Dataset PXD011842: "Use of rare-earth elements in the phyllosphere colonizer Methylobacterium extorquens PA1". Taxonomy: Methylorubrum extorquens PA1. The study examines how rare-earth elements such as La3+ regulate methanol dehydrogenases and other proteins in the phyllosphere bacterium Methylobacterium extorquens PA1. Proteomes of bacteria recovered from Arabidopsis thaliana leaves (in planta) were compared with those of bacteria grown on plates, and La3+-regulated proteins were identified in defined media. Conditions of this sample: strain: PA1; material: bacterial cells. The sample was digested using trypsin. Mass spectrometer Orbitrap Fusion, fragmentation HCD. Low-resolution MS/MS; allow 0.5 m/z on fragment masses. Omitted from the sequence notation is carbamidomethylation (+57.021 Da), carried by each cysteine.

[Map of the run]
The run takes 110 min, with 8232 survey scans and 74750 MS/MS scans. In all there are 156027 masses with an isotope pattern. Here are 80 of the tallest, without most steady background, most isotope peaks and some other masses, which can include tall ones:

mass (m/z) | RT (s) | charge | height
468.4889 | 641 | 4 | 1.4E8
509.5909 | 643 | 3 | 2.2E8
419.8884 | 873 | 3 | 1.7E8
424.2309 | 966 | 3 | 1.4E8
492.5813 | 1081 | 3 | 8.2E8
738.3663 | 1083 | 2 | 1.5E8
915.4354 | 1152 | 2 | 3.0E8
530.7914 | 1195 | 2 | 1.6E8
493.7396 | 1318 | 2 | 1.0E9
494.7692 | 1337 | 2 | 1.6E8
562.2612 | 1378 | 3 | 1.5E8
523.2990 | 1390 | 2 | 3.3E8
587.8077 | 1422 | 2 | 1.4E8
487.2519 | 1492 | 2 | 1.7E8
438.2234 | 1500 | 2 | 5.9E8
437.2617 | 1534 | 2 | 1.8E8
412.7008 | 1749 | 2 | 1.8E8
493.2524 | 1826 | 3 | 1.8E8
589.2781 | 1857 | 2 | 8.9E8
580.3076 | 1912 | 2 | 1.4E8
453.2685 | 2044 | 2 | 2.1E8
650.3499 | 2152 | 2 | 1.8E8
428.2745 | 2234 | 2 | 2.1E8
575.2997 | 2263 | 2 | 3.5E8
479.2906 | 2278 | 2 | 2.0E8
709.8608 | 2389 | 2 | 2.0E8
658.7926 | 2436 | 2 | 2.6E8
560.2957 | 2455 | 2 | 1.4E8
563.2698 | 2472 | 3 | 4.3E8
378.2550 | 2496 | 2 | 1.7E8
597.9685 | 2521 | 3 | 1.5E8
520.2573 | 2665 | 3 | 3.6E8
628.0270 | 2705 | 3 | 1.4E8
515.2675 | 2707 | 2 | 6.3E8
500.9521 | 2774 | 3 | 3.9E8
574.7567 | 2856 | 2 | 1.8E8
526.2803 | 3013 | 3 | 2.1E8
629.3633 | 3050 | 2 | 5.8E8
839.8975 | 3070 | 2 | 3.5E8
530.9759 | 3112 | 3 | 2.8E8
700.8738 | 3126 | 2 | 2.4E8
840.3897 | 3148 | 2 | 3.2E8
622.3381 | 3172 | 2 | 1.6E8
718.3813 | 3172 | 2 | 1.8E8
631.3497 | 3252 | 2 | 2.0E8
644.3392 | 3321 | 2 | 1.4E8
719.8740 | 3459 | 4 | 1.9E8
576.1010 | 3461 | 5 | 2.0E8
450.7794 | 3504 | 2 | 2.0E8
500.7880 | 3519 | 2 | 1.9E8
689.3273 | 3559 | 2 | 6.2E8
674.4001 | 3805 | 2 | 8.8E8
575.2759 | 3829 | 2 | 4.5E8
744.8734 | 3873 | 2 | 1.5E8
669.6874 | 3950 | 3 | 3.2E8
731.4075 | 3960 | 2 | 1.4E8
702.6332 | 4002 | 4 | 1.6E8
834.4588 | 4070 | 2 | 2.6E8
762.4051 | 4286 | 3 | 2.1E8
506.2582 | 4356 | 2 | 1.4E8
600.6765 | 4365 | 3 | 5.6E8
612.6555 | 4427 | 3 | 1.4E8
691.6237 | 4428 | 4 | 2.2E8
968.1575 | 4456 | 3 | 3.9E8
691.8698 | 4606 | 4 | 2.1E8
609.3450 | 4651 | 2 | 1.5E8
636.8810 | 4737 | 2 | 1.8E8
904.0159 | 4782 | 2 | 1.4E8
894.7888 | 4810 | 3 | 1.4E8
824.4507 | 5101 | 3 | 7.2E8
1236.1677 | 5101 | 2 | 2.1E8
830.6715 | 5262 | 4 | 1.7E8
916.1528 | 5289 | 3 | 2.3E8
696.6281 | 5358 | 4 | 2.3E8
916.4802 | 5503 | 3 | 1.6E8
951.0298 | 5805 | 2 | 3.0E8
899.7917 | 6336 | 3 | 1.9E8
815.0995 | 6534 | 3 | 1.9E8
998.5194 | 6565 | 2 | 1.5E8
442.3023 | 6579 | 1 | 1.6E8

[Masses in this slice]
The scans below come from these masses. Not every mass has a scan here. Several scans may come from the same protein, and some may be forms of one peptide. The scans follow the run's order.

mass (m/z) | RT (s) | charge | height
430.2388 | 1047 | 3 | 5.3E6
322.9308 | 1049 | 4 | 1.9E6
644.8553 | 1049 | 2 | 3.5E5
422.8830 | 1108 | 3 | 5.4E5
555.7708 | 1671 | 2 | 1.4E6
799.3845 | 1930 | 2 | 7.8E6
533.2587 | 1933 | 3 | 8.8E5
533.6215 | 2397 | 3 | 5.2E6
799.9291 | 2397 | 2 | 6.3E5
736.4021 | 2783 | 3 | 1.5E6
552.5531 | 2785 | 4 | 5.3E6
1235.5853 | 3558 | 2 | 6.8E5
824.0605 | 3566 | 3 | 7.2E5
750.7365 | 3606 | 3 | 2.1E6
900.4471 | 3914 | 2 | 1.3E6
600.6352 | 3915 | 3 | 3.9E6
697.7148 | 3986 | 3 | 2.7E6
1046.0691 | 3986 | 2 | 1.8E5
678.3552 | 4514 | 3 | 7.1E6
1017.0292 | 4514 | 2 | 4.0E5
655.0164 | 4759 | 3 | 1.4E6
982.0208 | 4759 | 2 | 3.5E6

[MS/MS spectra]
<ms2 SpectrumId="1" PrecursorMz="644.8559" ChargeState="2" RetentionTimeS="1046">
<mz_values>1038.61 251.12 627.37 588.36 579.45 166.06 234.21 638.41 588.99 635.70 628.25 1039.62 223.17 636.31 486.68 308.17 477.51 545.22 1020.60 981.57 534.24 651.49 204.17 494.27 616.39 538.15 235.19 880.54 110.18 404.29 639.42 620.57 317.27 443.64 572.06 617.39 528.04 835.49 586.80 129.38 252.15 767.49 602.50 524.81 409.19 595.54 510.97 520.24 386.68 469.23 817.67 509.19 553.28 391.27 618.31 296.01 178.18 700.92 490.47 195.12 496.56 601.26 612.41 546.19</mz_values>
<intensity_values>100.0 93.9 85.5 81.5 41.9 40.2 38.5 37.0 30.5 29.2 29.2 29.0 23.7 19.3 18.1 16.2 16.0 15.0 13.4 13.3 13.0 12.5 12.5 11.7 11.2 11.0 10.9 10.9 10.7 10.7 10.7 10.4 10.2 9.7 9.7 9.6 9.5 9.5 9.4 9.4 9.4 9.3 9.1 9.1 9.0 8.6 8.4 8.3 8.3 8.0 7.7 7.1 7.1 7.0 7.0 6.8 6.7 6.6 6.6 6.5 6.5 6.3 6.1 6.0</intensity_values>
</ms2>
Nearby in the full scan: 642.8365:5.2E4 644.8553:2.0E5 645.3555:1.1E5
Peak labels: 204.17 y2, 317.27 y3, 404.29 y4, 638.41 y6, 767.49 y7, 880.54 y8, 981.57 y9, 1038.61 y10, 588.36 y11^2+, 251.12 b2, 308.17 b3, 409.19 b4, 651.49 b6, 1020.60 y10-H2O, 579.45 y11-H2O^2+, 391.27 b4-H2O, 223.17 a2, 494.27 a5, 110.18 imm. H, 639.42 y6 isotope, 1039.62 y10 isotope
What it could be:
#1 IHGTLEPHSIGK, probability 99%
Protein: L,D-transpeptidase (KEC54_01260, A0A1P8QLA1, Methylorubrum extorquens)

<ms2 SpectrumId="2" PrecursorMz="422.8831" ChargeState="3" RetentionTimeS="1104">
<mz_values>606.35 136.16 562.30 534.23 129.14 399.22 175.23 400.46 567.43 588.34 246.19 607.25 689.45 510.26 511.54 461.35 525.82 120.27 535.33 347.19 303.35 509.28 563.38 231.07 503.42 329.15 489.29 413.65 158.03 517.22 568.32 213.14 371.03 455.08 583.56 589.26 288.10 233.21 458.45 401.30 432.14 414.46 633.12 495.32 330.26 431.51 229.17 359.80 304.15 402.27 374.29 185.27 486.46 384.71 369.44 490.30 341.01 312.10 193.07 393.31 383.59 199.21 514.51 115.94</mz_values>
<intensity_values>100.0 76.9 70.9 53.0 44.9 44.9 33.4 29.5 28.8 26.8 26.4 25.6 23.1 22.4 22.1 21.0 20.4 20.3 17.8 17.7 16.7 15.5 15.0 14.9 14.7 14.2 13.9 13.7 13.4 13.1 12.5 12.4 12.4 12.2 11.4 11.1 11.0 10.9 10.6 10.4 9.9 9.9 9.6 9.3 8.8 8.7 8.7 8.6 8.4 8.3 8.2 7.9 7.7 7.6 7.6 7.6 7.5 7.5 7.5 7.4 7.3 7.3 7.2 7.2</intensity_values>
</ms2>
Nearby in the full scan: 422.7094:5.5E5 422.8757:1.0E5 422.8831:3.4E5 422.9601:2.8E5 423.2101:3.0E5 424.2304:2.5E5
Peak labels: 175.23 y1, 509.28 y4, 606.35 y5, 399.22 b4, 562.30 b5, 461.35 b8^2+, 329.15 y3-NH3, 129.14 a1, 136.16 imm. Y, 563.38 b5 isotope, 607.25 y5 isotope
What it could be:
#1 RGGQYVPYNGR, probability 99%
Protein: L,D-transpeptidase (KEC54_01260, A0A1P8QLA1, Methylorubrum extorquens)

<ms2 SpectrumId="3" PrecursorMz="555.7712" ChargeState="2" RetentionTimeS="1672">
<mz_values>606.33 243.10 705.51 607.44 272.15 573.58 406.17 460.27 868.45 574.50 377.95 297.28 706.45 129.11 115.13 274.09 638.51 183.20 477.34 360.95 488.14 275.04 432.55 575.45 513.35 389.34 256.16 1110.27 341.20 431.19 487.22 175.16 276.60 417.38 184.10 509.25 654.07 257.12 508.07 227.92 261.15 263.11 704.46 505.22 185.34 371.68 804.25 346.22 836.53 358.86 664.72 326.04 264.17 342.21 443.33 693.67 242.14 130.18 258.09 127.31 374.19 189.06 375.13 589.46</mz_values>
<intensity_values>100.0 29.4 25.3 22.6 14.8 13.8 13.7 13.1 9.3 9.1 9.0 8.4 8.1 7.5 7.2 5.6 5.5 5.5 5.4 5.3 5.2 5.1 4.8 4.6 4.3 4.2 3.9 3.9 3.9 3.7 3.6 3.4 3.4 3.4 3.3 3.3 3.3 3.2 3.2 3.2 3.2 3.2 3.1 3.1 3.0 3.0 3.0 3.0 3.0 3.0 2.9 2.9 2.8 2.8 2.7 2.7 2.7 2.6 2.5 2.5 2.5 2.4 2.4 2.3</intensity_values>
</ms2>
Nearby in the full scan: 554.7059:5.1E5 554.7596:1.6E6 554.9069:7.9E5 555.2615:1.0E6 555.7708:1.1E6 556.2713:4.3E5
Relative to scan 2, the neutral mass is about 156.10 Da lighter. Shared peaks include that scan's y1, y4 and y5. Shifted by that mass: that scan's b4 to 243.10 (b3 here), b5 to 406.17 (b4 here).
Peak labels: 175.16 y1, 346.22 y3, 509.25 y4, 606.33 y5, 705.51 y6, 868.45 y7, 115.13 b2, 243.10 b3, 406.17 b4, 505.22 b5, 487.22 b5-H2O, 488.14 b5-NH3, 607.44 y5 isotope, 706.45 y6 isotope
What it could be:
#1 GGQYVPYNGR, probability 99%
Protein: L,D-transpeptidase (KEC54_01260, A0A1P8QLA1, Methylorubrum extorquens)

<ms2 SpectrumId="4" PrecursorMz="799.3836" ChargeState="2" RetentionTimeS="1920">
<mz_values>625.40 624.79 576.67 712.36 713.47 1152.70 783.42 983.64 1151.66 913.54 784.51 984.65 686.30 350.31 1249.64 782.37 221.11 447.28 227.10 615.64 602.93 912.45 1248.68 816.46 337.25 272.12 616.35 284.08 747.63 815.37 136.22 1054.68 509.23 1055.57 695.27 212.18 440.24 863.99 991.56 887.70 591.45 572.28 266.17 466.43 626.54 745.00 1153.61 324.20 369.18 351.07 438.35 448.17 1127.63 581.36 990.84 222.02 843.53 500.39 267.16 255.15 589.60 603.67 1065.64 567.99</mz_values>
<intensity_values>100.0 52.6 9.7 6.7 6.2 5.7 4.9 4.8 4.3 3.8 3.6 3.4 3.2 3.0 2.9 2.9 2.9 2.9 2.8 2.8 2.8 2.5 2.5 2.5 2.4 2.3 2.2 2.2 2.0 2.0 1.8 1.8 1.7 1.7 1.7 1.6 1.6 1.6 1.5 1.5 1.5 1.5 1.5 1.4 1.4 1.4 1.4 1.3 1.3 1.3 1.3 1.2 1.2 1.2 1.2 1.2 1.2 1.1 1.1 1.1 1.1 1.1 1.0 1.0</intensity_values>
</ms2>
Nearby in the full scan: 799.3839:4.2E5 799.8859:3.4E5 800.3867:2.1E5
Peak labels: 272.12 y2, 712.36 y6, 783.42 y7, 912.45 y8, 1151.66 y11, 576.67 y11^2+, 1248.68 y12, 624.79 y12^2+, 221.11 b2, 350.31 b3, 447.28 b4, 686.30 b7
What it could be:
#1 YGEPPAAEAPNQTPR, probability 99%
Protein: L,D-transpeptidase (KEC54_01260, A0A1P8QLA1, Methylorubrum extorquens)

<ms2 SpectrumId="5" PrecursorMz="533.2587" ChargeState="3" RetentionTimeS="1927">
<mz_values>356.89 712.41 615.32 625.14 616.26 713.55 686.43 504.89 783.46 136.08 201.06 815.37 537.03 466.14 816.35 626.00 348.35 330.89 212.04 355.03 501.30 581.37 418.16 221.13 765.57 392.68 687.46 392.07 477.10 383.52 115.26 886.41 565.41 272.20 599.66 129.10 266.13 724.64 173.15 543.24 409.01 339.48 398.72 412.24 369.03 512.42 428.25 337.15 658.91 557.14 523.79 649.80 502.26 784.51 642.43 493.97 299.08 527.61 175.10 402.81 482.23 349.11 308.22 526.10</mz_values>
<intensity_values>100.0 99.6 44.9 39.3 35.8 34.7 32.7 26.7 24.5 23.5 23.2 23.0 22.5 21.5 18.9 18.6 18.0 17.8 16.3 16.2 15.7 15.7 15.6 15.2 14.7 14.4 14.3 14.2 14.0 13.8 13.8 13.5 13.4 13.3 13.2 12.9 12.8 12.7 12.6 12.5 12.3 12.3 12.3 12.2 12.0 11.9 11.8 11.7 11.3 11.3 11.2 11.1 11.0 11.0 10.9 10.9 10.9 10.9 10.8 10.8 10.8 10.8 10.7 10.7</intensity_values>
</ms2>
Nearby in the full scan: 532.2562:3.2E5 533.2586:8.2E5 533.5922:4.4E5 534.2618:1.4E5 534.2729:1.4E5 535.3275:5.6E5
Same neutral mass as scan 4, in a different charge state and at about the same time. Recurring here: scan 4's b2, b7, y2, y6, y7 and y12^2+.
Peak labels: 175.10 y1, 272.20 y2, 501.30 y4, 712.41 y6, 356.89 y6^2+, 783.46 y7, 625.14 y12^2+, 221.13 b2, 686.43 b7, 815.37 b8, 886.41 b9, 308.22 y5^2+ or b6^2+, 615.32 y5 or b6, 136.08 imm. Y, 687.46 b7 isotope, 713.55 y6 isotope, 784.51 y7 isotope
What it could be:
#1 YGEPPAAEAPNQTPR, probability 99%
Protein: L,D-transpeptidase (KEC54_01260, A0A1P8QLA1, Methylorubrum extorquens)

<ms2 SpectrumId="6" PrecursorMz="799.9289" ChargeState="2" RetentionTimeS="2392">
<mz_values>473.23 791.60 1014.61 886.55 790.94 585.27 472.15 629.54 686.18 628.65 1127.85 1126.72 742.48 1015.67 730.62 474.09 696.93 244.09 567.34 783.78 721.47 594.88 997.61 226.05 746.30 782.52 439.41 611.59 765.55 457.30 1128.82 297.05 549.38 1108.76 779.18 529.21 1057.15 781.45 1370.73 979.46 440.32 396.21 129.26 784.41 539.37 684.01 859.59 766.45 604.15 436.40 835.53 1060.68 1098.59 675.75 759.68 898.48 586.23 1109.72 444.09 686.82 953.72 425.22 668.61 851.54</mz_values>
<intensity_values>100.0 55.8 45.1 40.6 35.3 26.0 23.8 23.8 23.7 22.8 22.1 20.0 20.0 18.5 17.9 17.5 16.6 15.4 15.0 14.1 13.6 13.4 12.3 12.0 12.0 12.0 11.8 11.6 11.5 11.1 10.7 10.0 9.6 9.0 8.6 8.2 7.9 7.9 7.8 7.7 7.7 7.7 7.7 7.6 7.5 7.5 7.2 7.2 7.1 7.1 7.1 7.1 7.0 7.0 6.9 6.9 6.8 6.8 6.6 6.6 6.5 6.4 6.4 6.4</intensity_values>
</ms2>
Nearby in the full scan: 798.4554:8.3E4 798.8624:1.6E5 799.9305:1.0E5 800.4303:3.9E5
Peak labels: 473.23 y5, 629.54 y7, 742.48 y8, 886.55 y10, 1014.61 y11, 1127.85 y12, 628.65 y13^2+, 1370.73 y14, 686.18 y14^2+, 472.15 b4, 585.27 b5, 1126.72 b11, 244.09 y2-H2O, 781.45 y9-H2O, 997.61 y11-NH3, 567.34 b5-H2O, 953.72 b9-NH3, 1108.76 b11-H2O, 1098.59 a11, 782.52 b7-H2O or y9-NH3, 790.94 prec-H2O^2+, 474.09 y5 isotope, 586.23 b5 isotope, 1015.67 y11 isotope, 1128.82 y12 isotope
What it could be:
#1 EVDKLQSGLGVPGGSR, probability 99%
Protein: L,D-transpeptidase (KEC54_01260, A0A1P8QLA1, Methylorubrum extorquens)

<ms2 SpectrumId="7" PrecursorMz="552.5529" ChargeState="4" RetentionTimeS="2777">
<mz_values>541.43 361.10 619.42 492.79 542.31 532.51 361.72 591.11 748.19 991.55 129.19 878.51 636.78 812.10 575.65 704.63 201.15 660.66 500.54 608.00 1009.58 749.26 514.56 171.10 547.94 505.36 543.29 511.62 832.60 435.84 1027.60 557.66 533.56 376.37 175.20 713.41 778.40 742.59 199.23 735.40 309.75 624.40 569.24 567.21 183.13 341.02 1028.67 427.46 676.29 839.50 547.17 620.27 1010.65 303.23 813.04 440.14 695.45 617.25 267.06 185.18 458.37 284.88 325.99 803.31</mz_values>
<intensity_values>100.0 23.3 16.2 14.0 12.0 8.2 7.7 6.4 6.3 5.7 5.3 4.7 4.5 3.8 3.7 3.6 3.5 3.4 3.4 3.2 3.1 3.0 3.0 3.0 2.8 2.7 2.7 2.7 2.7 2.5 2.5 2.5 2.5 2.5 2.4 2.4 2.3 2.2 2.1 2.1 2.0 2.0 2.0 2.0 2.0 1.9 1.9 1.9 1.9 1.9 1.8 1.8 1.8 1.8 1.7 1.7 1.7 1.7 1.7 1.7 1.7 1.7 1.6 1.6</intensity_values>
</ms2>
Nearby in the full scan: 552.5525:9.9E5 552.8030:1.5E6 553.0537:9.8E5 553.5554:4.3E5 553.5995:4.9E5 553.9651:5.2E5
Peak labels: 175.20 y1, 435.84 y8^2+, 492.79 y10^2+, 541.43 y11^2+, 361.10 y11^3+, 591.11 y12^2+, 619.42 y13^2+, 748.19 y16^2+, 812.10 y17^2+, 713.41 b6, 1027.60 b10, 532.51 y11-H2O^2+, 1009.58 b10-H2O, 201.15 a2, 1010.65 b10-H2O isotope, 1028.67 b10 isotope
What it could be:
#1 EVDKLQSGLGVPGGSRNPLGAR, probability 99%
Protein: L,D-transpeptidase (KEC54_01260, A0A1P8QLA1, Methylorubrum extorquens)

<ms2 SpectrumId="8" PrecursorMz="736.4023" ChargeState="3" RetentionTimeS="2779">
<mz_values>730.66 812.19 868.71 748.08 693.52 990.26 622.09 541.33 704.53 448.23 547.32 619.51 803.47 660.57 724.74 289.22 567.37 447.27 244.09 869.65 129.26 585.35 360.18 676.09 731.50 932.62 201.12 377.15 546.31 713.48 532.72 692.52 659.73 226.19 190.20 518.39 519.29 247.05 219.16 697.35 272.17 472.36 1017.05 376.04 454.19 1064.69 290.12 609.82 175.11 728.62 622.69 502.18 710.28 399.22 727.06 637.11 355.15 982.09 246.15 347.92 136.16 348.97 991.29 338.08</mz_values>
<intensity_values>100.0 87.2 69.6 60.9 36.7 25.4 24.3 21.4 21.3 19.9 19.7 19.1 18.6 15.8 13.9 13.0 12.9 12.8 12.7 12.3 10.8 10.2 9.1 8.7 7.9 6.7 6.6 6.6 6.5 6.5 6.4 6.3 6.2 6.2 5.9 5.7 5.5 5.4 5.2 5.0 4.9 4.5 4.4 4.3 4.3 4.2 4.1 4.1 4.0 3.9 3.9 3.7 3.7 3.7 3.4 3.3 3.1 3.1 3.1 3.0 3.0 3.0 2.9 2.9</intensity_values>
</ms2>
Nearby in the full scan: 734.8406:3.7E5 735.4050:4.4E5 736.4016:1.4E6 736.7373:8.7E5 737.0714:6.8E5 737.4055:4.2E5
The same neutral mass as scan 7, in a different charge state and at about the same time. Recurring here: that scan's b6, y1, y11^2+, y13^2+, y16^2+ and y17^2+.
Peak labels: 175.11 y1, 246.15 y2, 541.33 y11^2+, 619.51 y13^2+, 676.09 y14^2+, 748.08 y16^2+, 812.19 y17^2+, 868.71 y18^2+, 932.62 y19^2+, 622.09 y19^3+, 990.26 y20^2+, 693.52 y21^3+, 472.36 b4, 585.35 b5, 713.48 b6, 1017.05 b21^2+, 399.22 y4-NH3, 454.19 b4-H2O, 567.37 b5-H2O, 201.12 a2, 660.57 b14-H2O^2+ or y20^3+, 730.66 prec-H2O^3+
What it could be:
#1 EVDKLQSGLGVPGGSRNPLGAR, probability 99%
Protein: L,D-transpeptidase (KEC54_01260, A0A1P8QLA1, Methylorubrum extorquens)

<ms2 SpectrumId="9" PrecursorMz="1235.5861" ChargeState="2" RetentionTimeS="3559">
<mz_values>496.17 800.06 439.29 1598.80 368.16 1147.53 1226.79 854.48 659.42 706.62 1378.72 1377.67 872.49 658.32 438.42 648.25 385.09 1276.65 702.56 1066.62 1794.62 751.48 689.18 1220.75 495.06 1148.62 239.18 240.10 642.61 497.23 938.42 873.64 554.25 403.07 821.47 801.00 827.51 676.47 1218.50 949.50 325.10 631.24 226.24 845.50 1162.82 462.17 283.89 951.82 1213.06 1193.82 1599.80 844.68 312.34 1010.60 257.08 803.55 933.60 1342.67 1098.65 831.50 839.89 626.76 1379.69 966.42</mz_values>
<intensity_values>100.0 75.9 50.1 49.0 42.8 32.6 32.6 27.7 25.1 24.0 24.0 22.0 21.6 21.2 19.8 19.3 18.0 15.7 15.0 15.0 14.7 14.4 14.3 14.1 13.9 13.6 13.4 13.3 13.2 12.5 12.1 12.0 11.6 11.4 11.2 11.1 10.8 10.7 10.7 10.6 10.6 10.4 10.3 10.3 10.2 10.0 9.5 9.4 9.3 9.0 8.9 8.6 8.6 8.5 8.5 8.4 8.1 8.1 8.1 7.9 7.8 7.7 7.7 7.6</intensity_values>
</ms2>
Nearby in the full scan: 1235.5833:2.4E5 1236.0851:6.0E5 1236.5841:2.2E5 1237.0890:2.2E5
Peak labels: 439.29 y3, 554.25 y4, 821.47 y7, 1147.53 y10, 1276.65 y11, 751.48 y13^2+, 1598.80 y14, 800.06 y14^2+, 257.08 b2, 385.09 b3, 676.47 b6, 872.49 b8, 1066.62 b10, 803.55 y7-H2O, 239.18 b2-H2O, 368.16 b3-NH3, 496.17 b5-NH3, 658.32 b6-H2O, 659.42 b6-NH3, 854.48 b8-H2O, 1226.79 prec-H2O^2+, 497.23 b5-NH3 isotope, 873.64 b8 isotope, 1148.62 y10 isotope, 1599.80 y14 isotope
What it could be:
#1 QQQAGYPVPPQEPDNGPIDYTR, probability 99%
Protein: L,D-transpeptidase (KEC54_01260, A0A1P8QLA1, Methylorubrum extorquens)

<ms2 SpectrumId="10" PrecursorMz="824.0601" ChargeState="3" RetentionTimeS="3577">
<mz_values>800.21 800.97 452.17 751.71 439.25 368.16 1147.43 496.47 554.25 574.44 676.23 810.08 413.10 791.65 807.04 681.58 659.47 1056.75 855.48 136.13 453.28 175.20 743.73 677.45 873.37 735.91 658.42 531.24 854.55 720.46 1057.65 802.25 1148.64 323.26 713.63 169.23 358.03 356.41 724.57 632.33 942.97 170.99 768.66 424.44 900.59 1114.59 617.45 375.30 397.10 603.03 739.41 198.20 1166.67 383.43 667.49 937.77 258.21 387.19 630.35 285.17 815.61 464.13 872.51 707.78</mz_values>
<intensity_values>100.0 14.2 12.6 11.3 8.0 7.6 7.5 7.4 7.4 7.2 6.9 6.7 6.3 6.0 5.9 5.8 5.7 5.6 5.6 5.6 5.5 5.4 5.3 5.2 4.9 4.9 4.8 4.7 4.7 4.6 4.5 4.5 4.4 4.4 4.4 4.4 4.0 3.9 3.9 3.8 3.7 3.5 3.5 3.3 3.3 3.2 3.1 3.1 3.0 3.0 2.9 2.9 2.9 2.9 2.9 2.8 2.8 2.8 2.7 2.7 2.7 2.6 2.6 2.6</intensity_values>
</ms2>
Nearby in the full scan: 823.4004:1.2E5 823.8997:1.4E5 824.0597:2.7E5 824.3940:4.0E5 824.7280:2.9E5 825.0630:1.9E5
The same neutral mass as scan 9, in a different charge state and at about the same time. Shared peaks include scan 9's b6, b8, y3, y4, y10, y13^2+ and y14^2+.
Peak labels: 175.20 y1, 439.25 y3, 554.25 y4, 1147.43 y10, 751.71 y13^2+, 800.21 y14^2+, 676.23 b6, 872.51 b8, 258.21 y2-H2O, 368.16 b3-NH3, 136.13 imm. Y
What it could be:
#1 QQQAGYPVPPQEPDNGPIDYTR, probability 90%
Protein: L,D-transpeptidase (KEC54_01260, A0A1P8QLA1, Methylorubrum extorquens)

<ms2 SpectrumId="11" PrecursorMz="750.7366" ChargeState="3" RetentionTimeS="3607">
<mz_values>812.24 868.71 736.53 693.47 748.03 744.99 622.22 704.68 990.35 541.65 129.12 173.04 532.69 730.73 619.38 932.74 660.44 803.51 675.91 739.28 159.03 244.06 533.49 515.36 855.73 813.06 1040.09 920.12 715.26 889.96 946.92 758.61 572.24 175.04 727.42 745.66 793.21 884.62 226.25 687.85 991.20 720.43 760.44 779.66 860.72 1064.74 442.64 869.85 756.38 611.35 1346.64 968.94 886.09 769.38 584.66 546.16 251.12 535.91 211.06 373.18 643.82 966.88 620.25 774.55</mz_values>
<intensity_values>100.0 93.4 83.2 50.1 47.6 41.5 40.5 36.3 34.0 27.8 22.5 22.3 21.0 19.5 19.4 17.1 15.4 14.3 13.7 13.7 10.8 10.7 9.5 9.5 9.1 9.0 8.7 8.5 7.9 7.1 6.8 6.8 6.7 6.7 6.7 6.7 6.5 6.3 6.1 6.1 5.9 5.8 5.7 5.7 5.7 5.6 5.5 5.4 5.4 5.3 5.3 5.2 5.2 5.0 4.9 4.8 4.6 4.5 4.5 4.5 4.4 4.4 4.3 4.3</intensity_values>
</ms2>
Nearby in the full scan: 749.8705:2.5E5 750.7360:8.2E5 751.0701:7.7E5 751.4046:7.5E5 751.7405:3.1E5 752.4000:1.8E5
Compared with scan 8, the neutral mass is about 43.00 Da heavier. Shared peaks include scan 8's y13^2+, y14^2+, y16^2+, y18^2+, y19^2+, y19^3+, y20^2+ and y21^3+. Moved by the same mass: that scan's b4 to 515.36, b6 to 756.38.
Peak labels: 175.04 y1, 619.38 y13^2+, 675.91 y14^2+, 704.68 y15^2+, 748.03 y16^2+, 868.71 y18^2+, 932.74 y19^2+, 622.22 y19^3+, 990.35 y20^2+, 660.44 y20^3+, 693.47 y21^3+, 173.04 b1, 515.36 b4, 756.38 b6, 244.06 a2, 532.69 y11-H2O^2+ or y11-NH3^2+, 541.65 y11^2+ or y17^3+, 739.28 b6-NH3 or y16-H2O^2+, 812.24 y17^2+ or b16^2+, 744.99 prec-H2O^3+
What it could be:
#1 (+43.01)-EVDKLQSGLGVPGGSRNPLGAR, probability 65%
Protein: L,D-transpeptidase (KEC54_01260, A0A1P8QLA1, Methylorubrum extorquens), if the peptide is right

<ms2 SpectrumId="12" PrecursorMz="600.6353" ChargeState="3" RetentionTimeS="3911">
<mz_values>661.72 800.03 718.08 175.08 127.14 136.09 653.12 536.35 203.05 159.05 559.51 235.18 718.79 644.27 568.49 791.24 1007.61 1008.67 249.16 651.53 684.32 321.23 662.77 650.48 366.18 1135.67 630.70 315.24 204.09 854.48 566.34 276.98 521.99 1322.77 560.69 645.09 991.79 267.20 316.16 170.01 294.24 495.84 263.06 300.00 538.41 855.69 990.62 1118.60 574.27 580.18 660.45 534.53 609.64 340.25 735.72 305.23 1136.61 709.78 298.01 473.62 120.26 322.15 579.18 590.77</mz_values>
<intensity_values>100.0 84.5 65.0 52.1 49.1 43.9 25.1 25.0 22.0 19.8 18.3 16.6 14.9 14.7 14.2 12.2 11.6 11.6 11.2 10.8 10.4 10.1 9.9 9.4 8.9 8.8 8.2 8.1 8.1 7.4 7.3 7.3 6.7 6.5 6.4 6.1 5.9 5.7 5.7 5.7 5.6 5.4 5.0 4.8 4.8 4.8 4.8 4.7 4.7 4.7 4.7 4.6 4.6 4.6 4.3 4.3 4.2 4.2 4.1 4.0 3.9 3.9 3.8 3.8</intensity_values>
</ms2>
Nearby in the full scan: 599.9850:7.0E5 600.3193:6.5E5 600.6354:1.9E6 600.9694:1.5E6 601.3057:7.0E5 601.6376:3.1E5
Peak labels: 536.35 y4, 651.53 y5, 1007.61 y8, 1135.67 y9, 568.49 y9^2+, 661.72 y10^2+, 718.08 y11^2+, 203.05 b2, 366.18 b3, 305.23 y2-NH3, 990.62 y8-NH3, 1118.60 y9-NH3, 559.51 y9-H2O^2+, 566.34 b9-H2O^2+, 175.08 y1 or a2, 120.26 imm. F, 136.09 imm. Y, 159.05 imm. W, 1136.61 y9 isotope
What it could be:
#1 AMYLWQNNKDTLFR, probability 99%
Protein: L,D-transpeptidase (KEC54_01260, A0A1P8QLA1, Methylorubrum extorquens)

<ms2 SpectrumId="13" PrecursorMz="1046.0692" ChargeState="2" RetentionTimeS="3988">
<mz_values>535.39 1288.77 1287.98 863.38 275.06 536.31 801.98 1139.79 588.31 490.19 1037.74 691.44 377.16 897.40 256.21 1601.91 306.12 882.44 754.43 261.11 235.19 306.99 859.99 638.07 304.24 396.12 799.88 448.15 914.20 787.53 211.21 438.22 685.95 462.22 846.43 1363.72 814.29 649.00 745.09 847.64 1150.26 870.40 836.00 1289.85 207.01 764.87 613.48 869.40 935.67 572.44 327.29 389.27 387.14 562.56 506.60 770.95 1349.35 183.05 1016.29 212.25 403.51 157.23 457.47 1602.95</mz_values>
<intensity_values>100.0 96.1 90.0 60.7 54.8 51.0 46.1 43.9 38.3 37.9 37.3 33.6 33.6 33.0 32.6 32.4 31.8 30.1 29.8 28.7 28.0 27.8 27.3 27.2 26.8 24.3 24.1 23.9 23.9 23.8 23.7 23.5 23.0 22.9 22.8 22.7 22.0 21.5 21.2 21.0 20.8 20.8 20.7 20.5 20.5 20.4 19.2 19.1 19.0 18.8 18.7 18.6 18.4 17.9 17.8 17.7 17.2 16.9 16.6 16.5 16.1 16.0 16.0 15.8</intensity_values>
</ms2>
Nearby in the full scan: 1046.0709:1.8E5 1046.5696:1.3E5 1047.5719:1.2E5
Peak labels: 275.06 y2, 438.22 y3, 535.39 y4, 1287.98 y11, 1601.91 y14, 235.19 b2, 306.12 b3, 377.16 b4, 490.19 b5, 787.53 b8-NH3, 207.01 a2, 462.22 a5, 1602.95 y14 isotope
What it could be:
#1 AYAAIANEPFPVQAIPYKK, probability 99%
Protein: L,D-transpeptidase (KEC54_01260, A0A1P8QLA1, Methylorubrum extorquens)

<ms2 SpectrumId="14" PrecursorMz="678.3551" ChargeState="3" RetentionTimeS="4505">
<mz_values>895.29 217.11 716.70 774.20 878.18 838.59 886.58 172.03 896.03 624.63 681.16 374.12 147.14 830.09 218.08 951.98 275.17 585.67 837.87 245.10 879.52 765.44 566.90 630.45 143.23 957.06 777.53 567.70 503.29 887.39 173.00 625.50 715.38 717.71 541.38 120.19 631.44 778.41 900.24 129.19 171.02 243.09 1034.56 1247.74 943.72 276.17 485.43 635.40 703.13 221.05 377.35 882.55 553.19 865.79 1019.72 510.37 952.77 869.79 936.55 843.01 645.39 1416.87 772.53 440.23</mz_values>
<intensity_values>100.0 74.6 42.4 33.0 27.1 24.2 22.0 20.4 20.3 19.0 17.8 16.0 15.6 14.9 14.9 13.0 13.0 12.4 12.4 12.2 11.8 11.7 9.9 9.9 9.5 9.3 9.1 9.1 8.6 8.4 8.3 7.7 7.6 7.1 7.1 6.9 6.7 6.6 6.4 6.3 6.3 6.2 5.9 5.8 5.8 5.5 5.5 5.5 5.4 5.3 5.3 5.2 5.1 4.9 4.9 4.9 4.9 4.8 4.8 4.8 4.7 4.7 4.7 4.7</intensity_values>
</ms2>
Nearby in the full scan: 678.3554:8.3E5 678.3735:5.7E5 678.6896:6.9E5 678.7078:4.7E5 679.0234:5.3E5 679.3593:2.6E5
Peak labels: 147.14 y1, 218.08 y2, 275.17 y3, 374.12 y4, 503.29 y5, 510.37 y9^2+, 566.90 y10^2+, 1247.74 y11, 624.63 y11^2+, 681.16 y12^2+, 774.20 y14^2+, 837.87 y15^2+, 895.29 y16^2+, 951.98 y17^2+, 245.10 b2, 217.11 a2, 716.70 y13^2+ or b12^2+, 120.19 imm. F
What it could be:
#1 MINQDAIDLFNRVEVGAK, probability 99%
Protein: L,D-transpeptidase (KEC54_01260, A0A1P8QLA1, Methylorubrum extorquens)

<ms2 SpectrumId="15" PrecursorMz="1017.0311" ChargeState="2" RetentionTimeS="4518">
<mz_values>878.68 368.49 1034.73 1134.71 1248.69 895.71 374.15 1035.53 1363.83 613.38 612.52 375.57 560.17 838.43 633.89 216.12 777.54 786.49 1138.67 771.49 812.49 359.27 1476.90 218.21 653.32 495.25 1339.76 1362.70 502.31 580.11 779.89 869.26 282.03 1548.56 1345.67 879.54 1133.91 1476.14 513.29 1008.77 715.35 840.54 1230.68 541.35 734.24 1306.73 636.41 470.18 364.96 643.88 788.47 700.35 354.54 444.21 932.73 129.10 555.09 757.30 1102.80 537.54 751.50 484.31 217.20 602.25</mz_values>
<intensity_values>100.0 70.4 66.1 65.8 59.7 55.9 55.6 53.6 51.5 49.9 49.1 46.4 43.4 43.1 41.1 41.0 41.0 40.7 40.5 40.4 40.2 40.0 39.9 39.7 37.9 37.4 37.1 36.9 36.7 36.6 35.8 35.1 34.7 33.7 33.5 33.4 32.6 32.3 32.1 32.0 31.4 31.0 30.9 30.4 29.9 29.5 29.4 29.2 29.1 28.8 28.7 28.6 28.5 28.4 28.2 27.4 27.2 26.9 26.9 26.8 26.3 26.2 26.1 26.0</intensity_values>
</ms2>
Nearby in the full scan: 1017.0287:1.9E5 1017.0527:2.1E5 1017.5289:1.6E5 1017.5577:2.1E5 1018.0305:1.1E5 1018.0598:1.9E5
Peak labels: 218.21 y2, 374.15 y4, 359.27 b3, 602.25 b5, 786.49 b7, 129.10 y1-H2O, 470.18 b4-NH3
What it could be:
#1 MINQDAIDLFNRVEVGAK, probability 90%
Protein: L,D-transpeptidase (KEC54_01260, A0A1P8QLA1, Methylorubrum extorquens)

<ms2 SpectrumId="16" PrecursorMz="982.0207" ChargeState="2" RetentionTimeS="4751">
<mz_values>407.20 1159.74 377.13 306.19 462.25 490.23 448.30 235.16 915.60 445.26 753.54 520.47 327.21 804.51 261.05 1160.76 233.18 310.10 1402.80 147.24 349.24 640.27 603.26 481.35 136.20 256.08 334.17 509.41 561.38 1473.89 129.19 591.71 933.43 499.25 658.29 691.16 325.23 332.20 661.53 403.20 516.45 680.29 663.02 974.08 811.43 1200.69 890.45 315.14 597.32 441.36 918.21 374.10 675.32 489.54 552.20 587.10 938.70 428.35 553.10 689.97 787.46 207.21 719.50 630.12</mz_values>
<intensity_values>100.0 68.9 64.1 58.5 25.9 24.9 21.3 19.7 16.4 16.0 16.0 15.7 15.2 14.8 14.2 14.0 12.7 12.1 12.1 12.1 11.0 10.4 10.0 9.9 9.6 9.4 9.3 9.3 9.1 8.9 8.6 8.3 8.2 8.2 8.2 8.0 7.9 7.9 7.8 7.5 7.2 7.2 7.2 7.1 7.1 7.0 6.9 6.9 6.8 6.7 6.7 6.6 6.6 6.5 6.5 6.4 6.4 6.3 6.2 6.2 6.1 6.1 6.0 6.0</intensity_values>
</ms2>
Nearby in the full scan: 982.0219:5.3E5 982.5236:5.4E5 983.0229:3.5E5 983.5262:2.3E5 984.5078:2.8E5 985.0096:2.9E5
Relative to scan 13, the neutral mass is about 128.10 Da lighter. Recurring here: scan 13's b2, b3, b4 and b5. Shifted by that mass: that scan's y2 to 147.24 (y1 here), y3 to 310.10 (y2 here), y4 to 407.20 (y3 here), y11 to 1159.74 (y10 here), y14 to 1473.89 (y13 here).
Peak labels: 147.24 y1, 310.10 y2, 407.20 y3, 520.47 y4, 719.50 y6, 915.60 y8, 1159.74 y10, 1402.80 y12, 1473.89 y13, 235.16 b2, 306.19 b3, 377.13 b4, 490.23 b5, 561.38 b6, 675.32 b7, 804.51 b8, 129.19 y1-H2O, 658.29 b7-NH3, 787.46 b8-NH3, 207.21 a2, 349.24 a4, 462.25 a5, 136.20 imm. Y, 1160.76 y10 isotope
What it could be:
#1 AYAAIANEPFPVQAIPYK, probability 99%
Protein: L,D-transpeptidase (KEC54_01260, A0A1P8QLA1, Methylorubrum extorquens)

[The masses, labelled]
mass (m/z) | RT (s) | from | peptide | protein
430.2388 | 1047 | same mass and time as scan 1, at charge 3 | IHGTLEPHSIGK | L,D-transpeptidase (A0A1P8QLA1)
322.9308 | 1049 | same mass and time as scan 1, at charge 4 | IHGTLEPHSIGK | L,D-transpeptidase (A0A1P8QLA1)
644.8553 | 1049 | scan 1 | IHGTLEPHSIGK | L,D-transpeptidase (A0A1P8QLA1)
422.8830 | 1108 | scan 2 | RGGQYVPYNGR | L,D-transpeptidase (A0A1P8QLA1)
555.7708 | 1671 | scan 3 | GGQYVPYNGR | L,D-transpeptidase (A0A1P8QLA1)
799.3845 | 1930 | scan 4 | YGEPPAAEAPNQTPR | L,D-transpeptidase (A0A1P8QLA1)
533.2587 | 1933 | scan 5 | YGEPPAAEAPNQTPR | L,D-transpeptidase (A0A1P8QLA1)
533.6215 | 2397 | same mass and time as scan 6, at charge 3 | EVDKLQSGLGVPGGSR | L,D-transpeptidase (A0A1P8QLA1)
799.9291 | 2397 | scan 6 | EVDKLQSGLGVPGGSR | L,D-transpeptidase (A0A1P8QLA1)
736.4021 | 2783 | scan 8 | EVDKLQSGLGVPGGSRNPLGAR | L,D-transpeptidase (A0A1P8QLA1)
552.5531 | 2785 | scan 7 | EVDKLQSGLGVPGGSRNPLGAR | L,D-transpeptidase (A0A1P8QLA1)
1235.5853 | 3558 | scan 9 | QQQAGYPVPPQEPDNGPIDYTR | L,D-transpeptidase (A0A1P8QLA1)
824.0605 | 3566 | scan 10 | QQQAGYPVPPQEPDNGPIDYTR | L,D-transpeptidase (A0A1P8QLA1)
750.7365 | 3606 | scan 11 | (+43.01)-EVDKLQSGLGVPGGSRNPLGAR (uncertain) | L,D-transpeptidase (A0A1P8QLA1), if the peptide is right
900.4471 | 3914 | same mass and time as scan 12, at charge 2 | AMYLWQNNKDTLFR | L,D-transpeptidase (A0A1P8QLA1)
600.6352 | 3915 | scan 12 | AMYLWQNNKDTLFR | L,D-transpeptidase (A0A1P8QLA1)
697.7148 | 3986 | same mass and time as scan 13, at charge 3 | AYAAIANEPFPVQAIPYKK | L,D-transpeptidase (A0A1P8QLA1)
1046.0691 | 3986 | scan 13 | AYAAIANEPFPVQAIPYKK | L,D-transpeptidase (A0A1P8QLA1)
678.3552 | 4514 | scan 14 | MINQDAIDLFNRVEVGAK | L,D-transpeptidase (A0A1P8QLA1)
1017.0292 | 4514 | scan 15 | MINQDAIDLFNRVEVGAK | L,D-transpeptidase (A0A1P8QLA1)
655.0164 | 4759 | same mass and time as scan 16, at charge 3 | AYAAIANEPFPVQAIPYK | L,D-transpeptidase (A0A1P8QLA1)
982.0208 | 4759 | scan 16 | AYAAIANEPFPVQAIPYK | L,D-transpeptidase (A0A1P8QLA1)

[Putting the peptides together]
- Scans 1, 2, 3, 4, 5, 6, 7, 8, 9, 10, 12, 13, 14, 15 and 16: 11 peptides of L,D-transpeptidase (KEC54_01260, A0A1P8QLA1, Methylorubrum extorquens). These scans cover residues 51-61, 88-143, 227-274 and 283-300 of its 305 residues. Scan 11 may belong here too.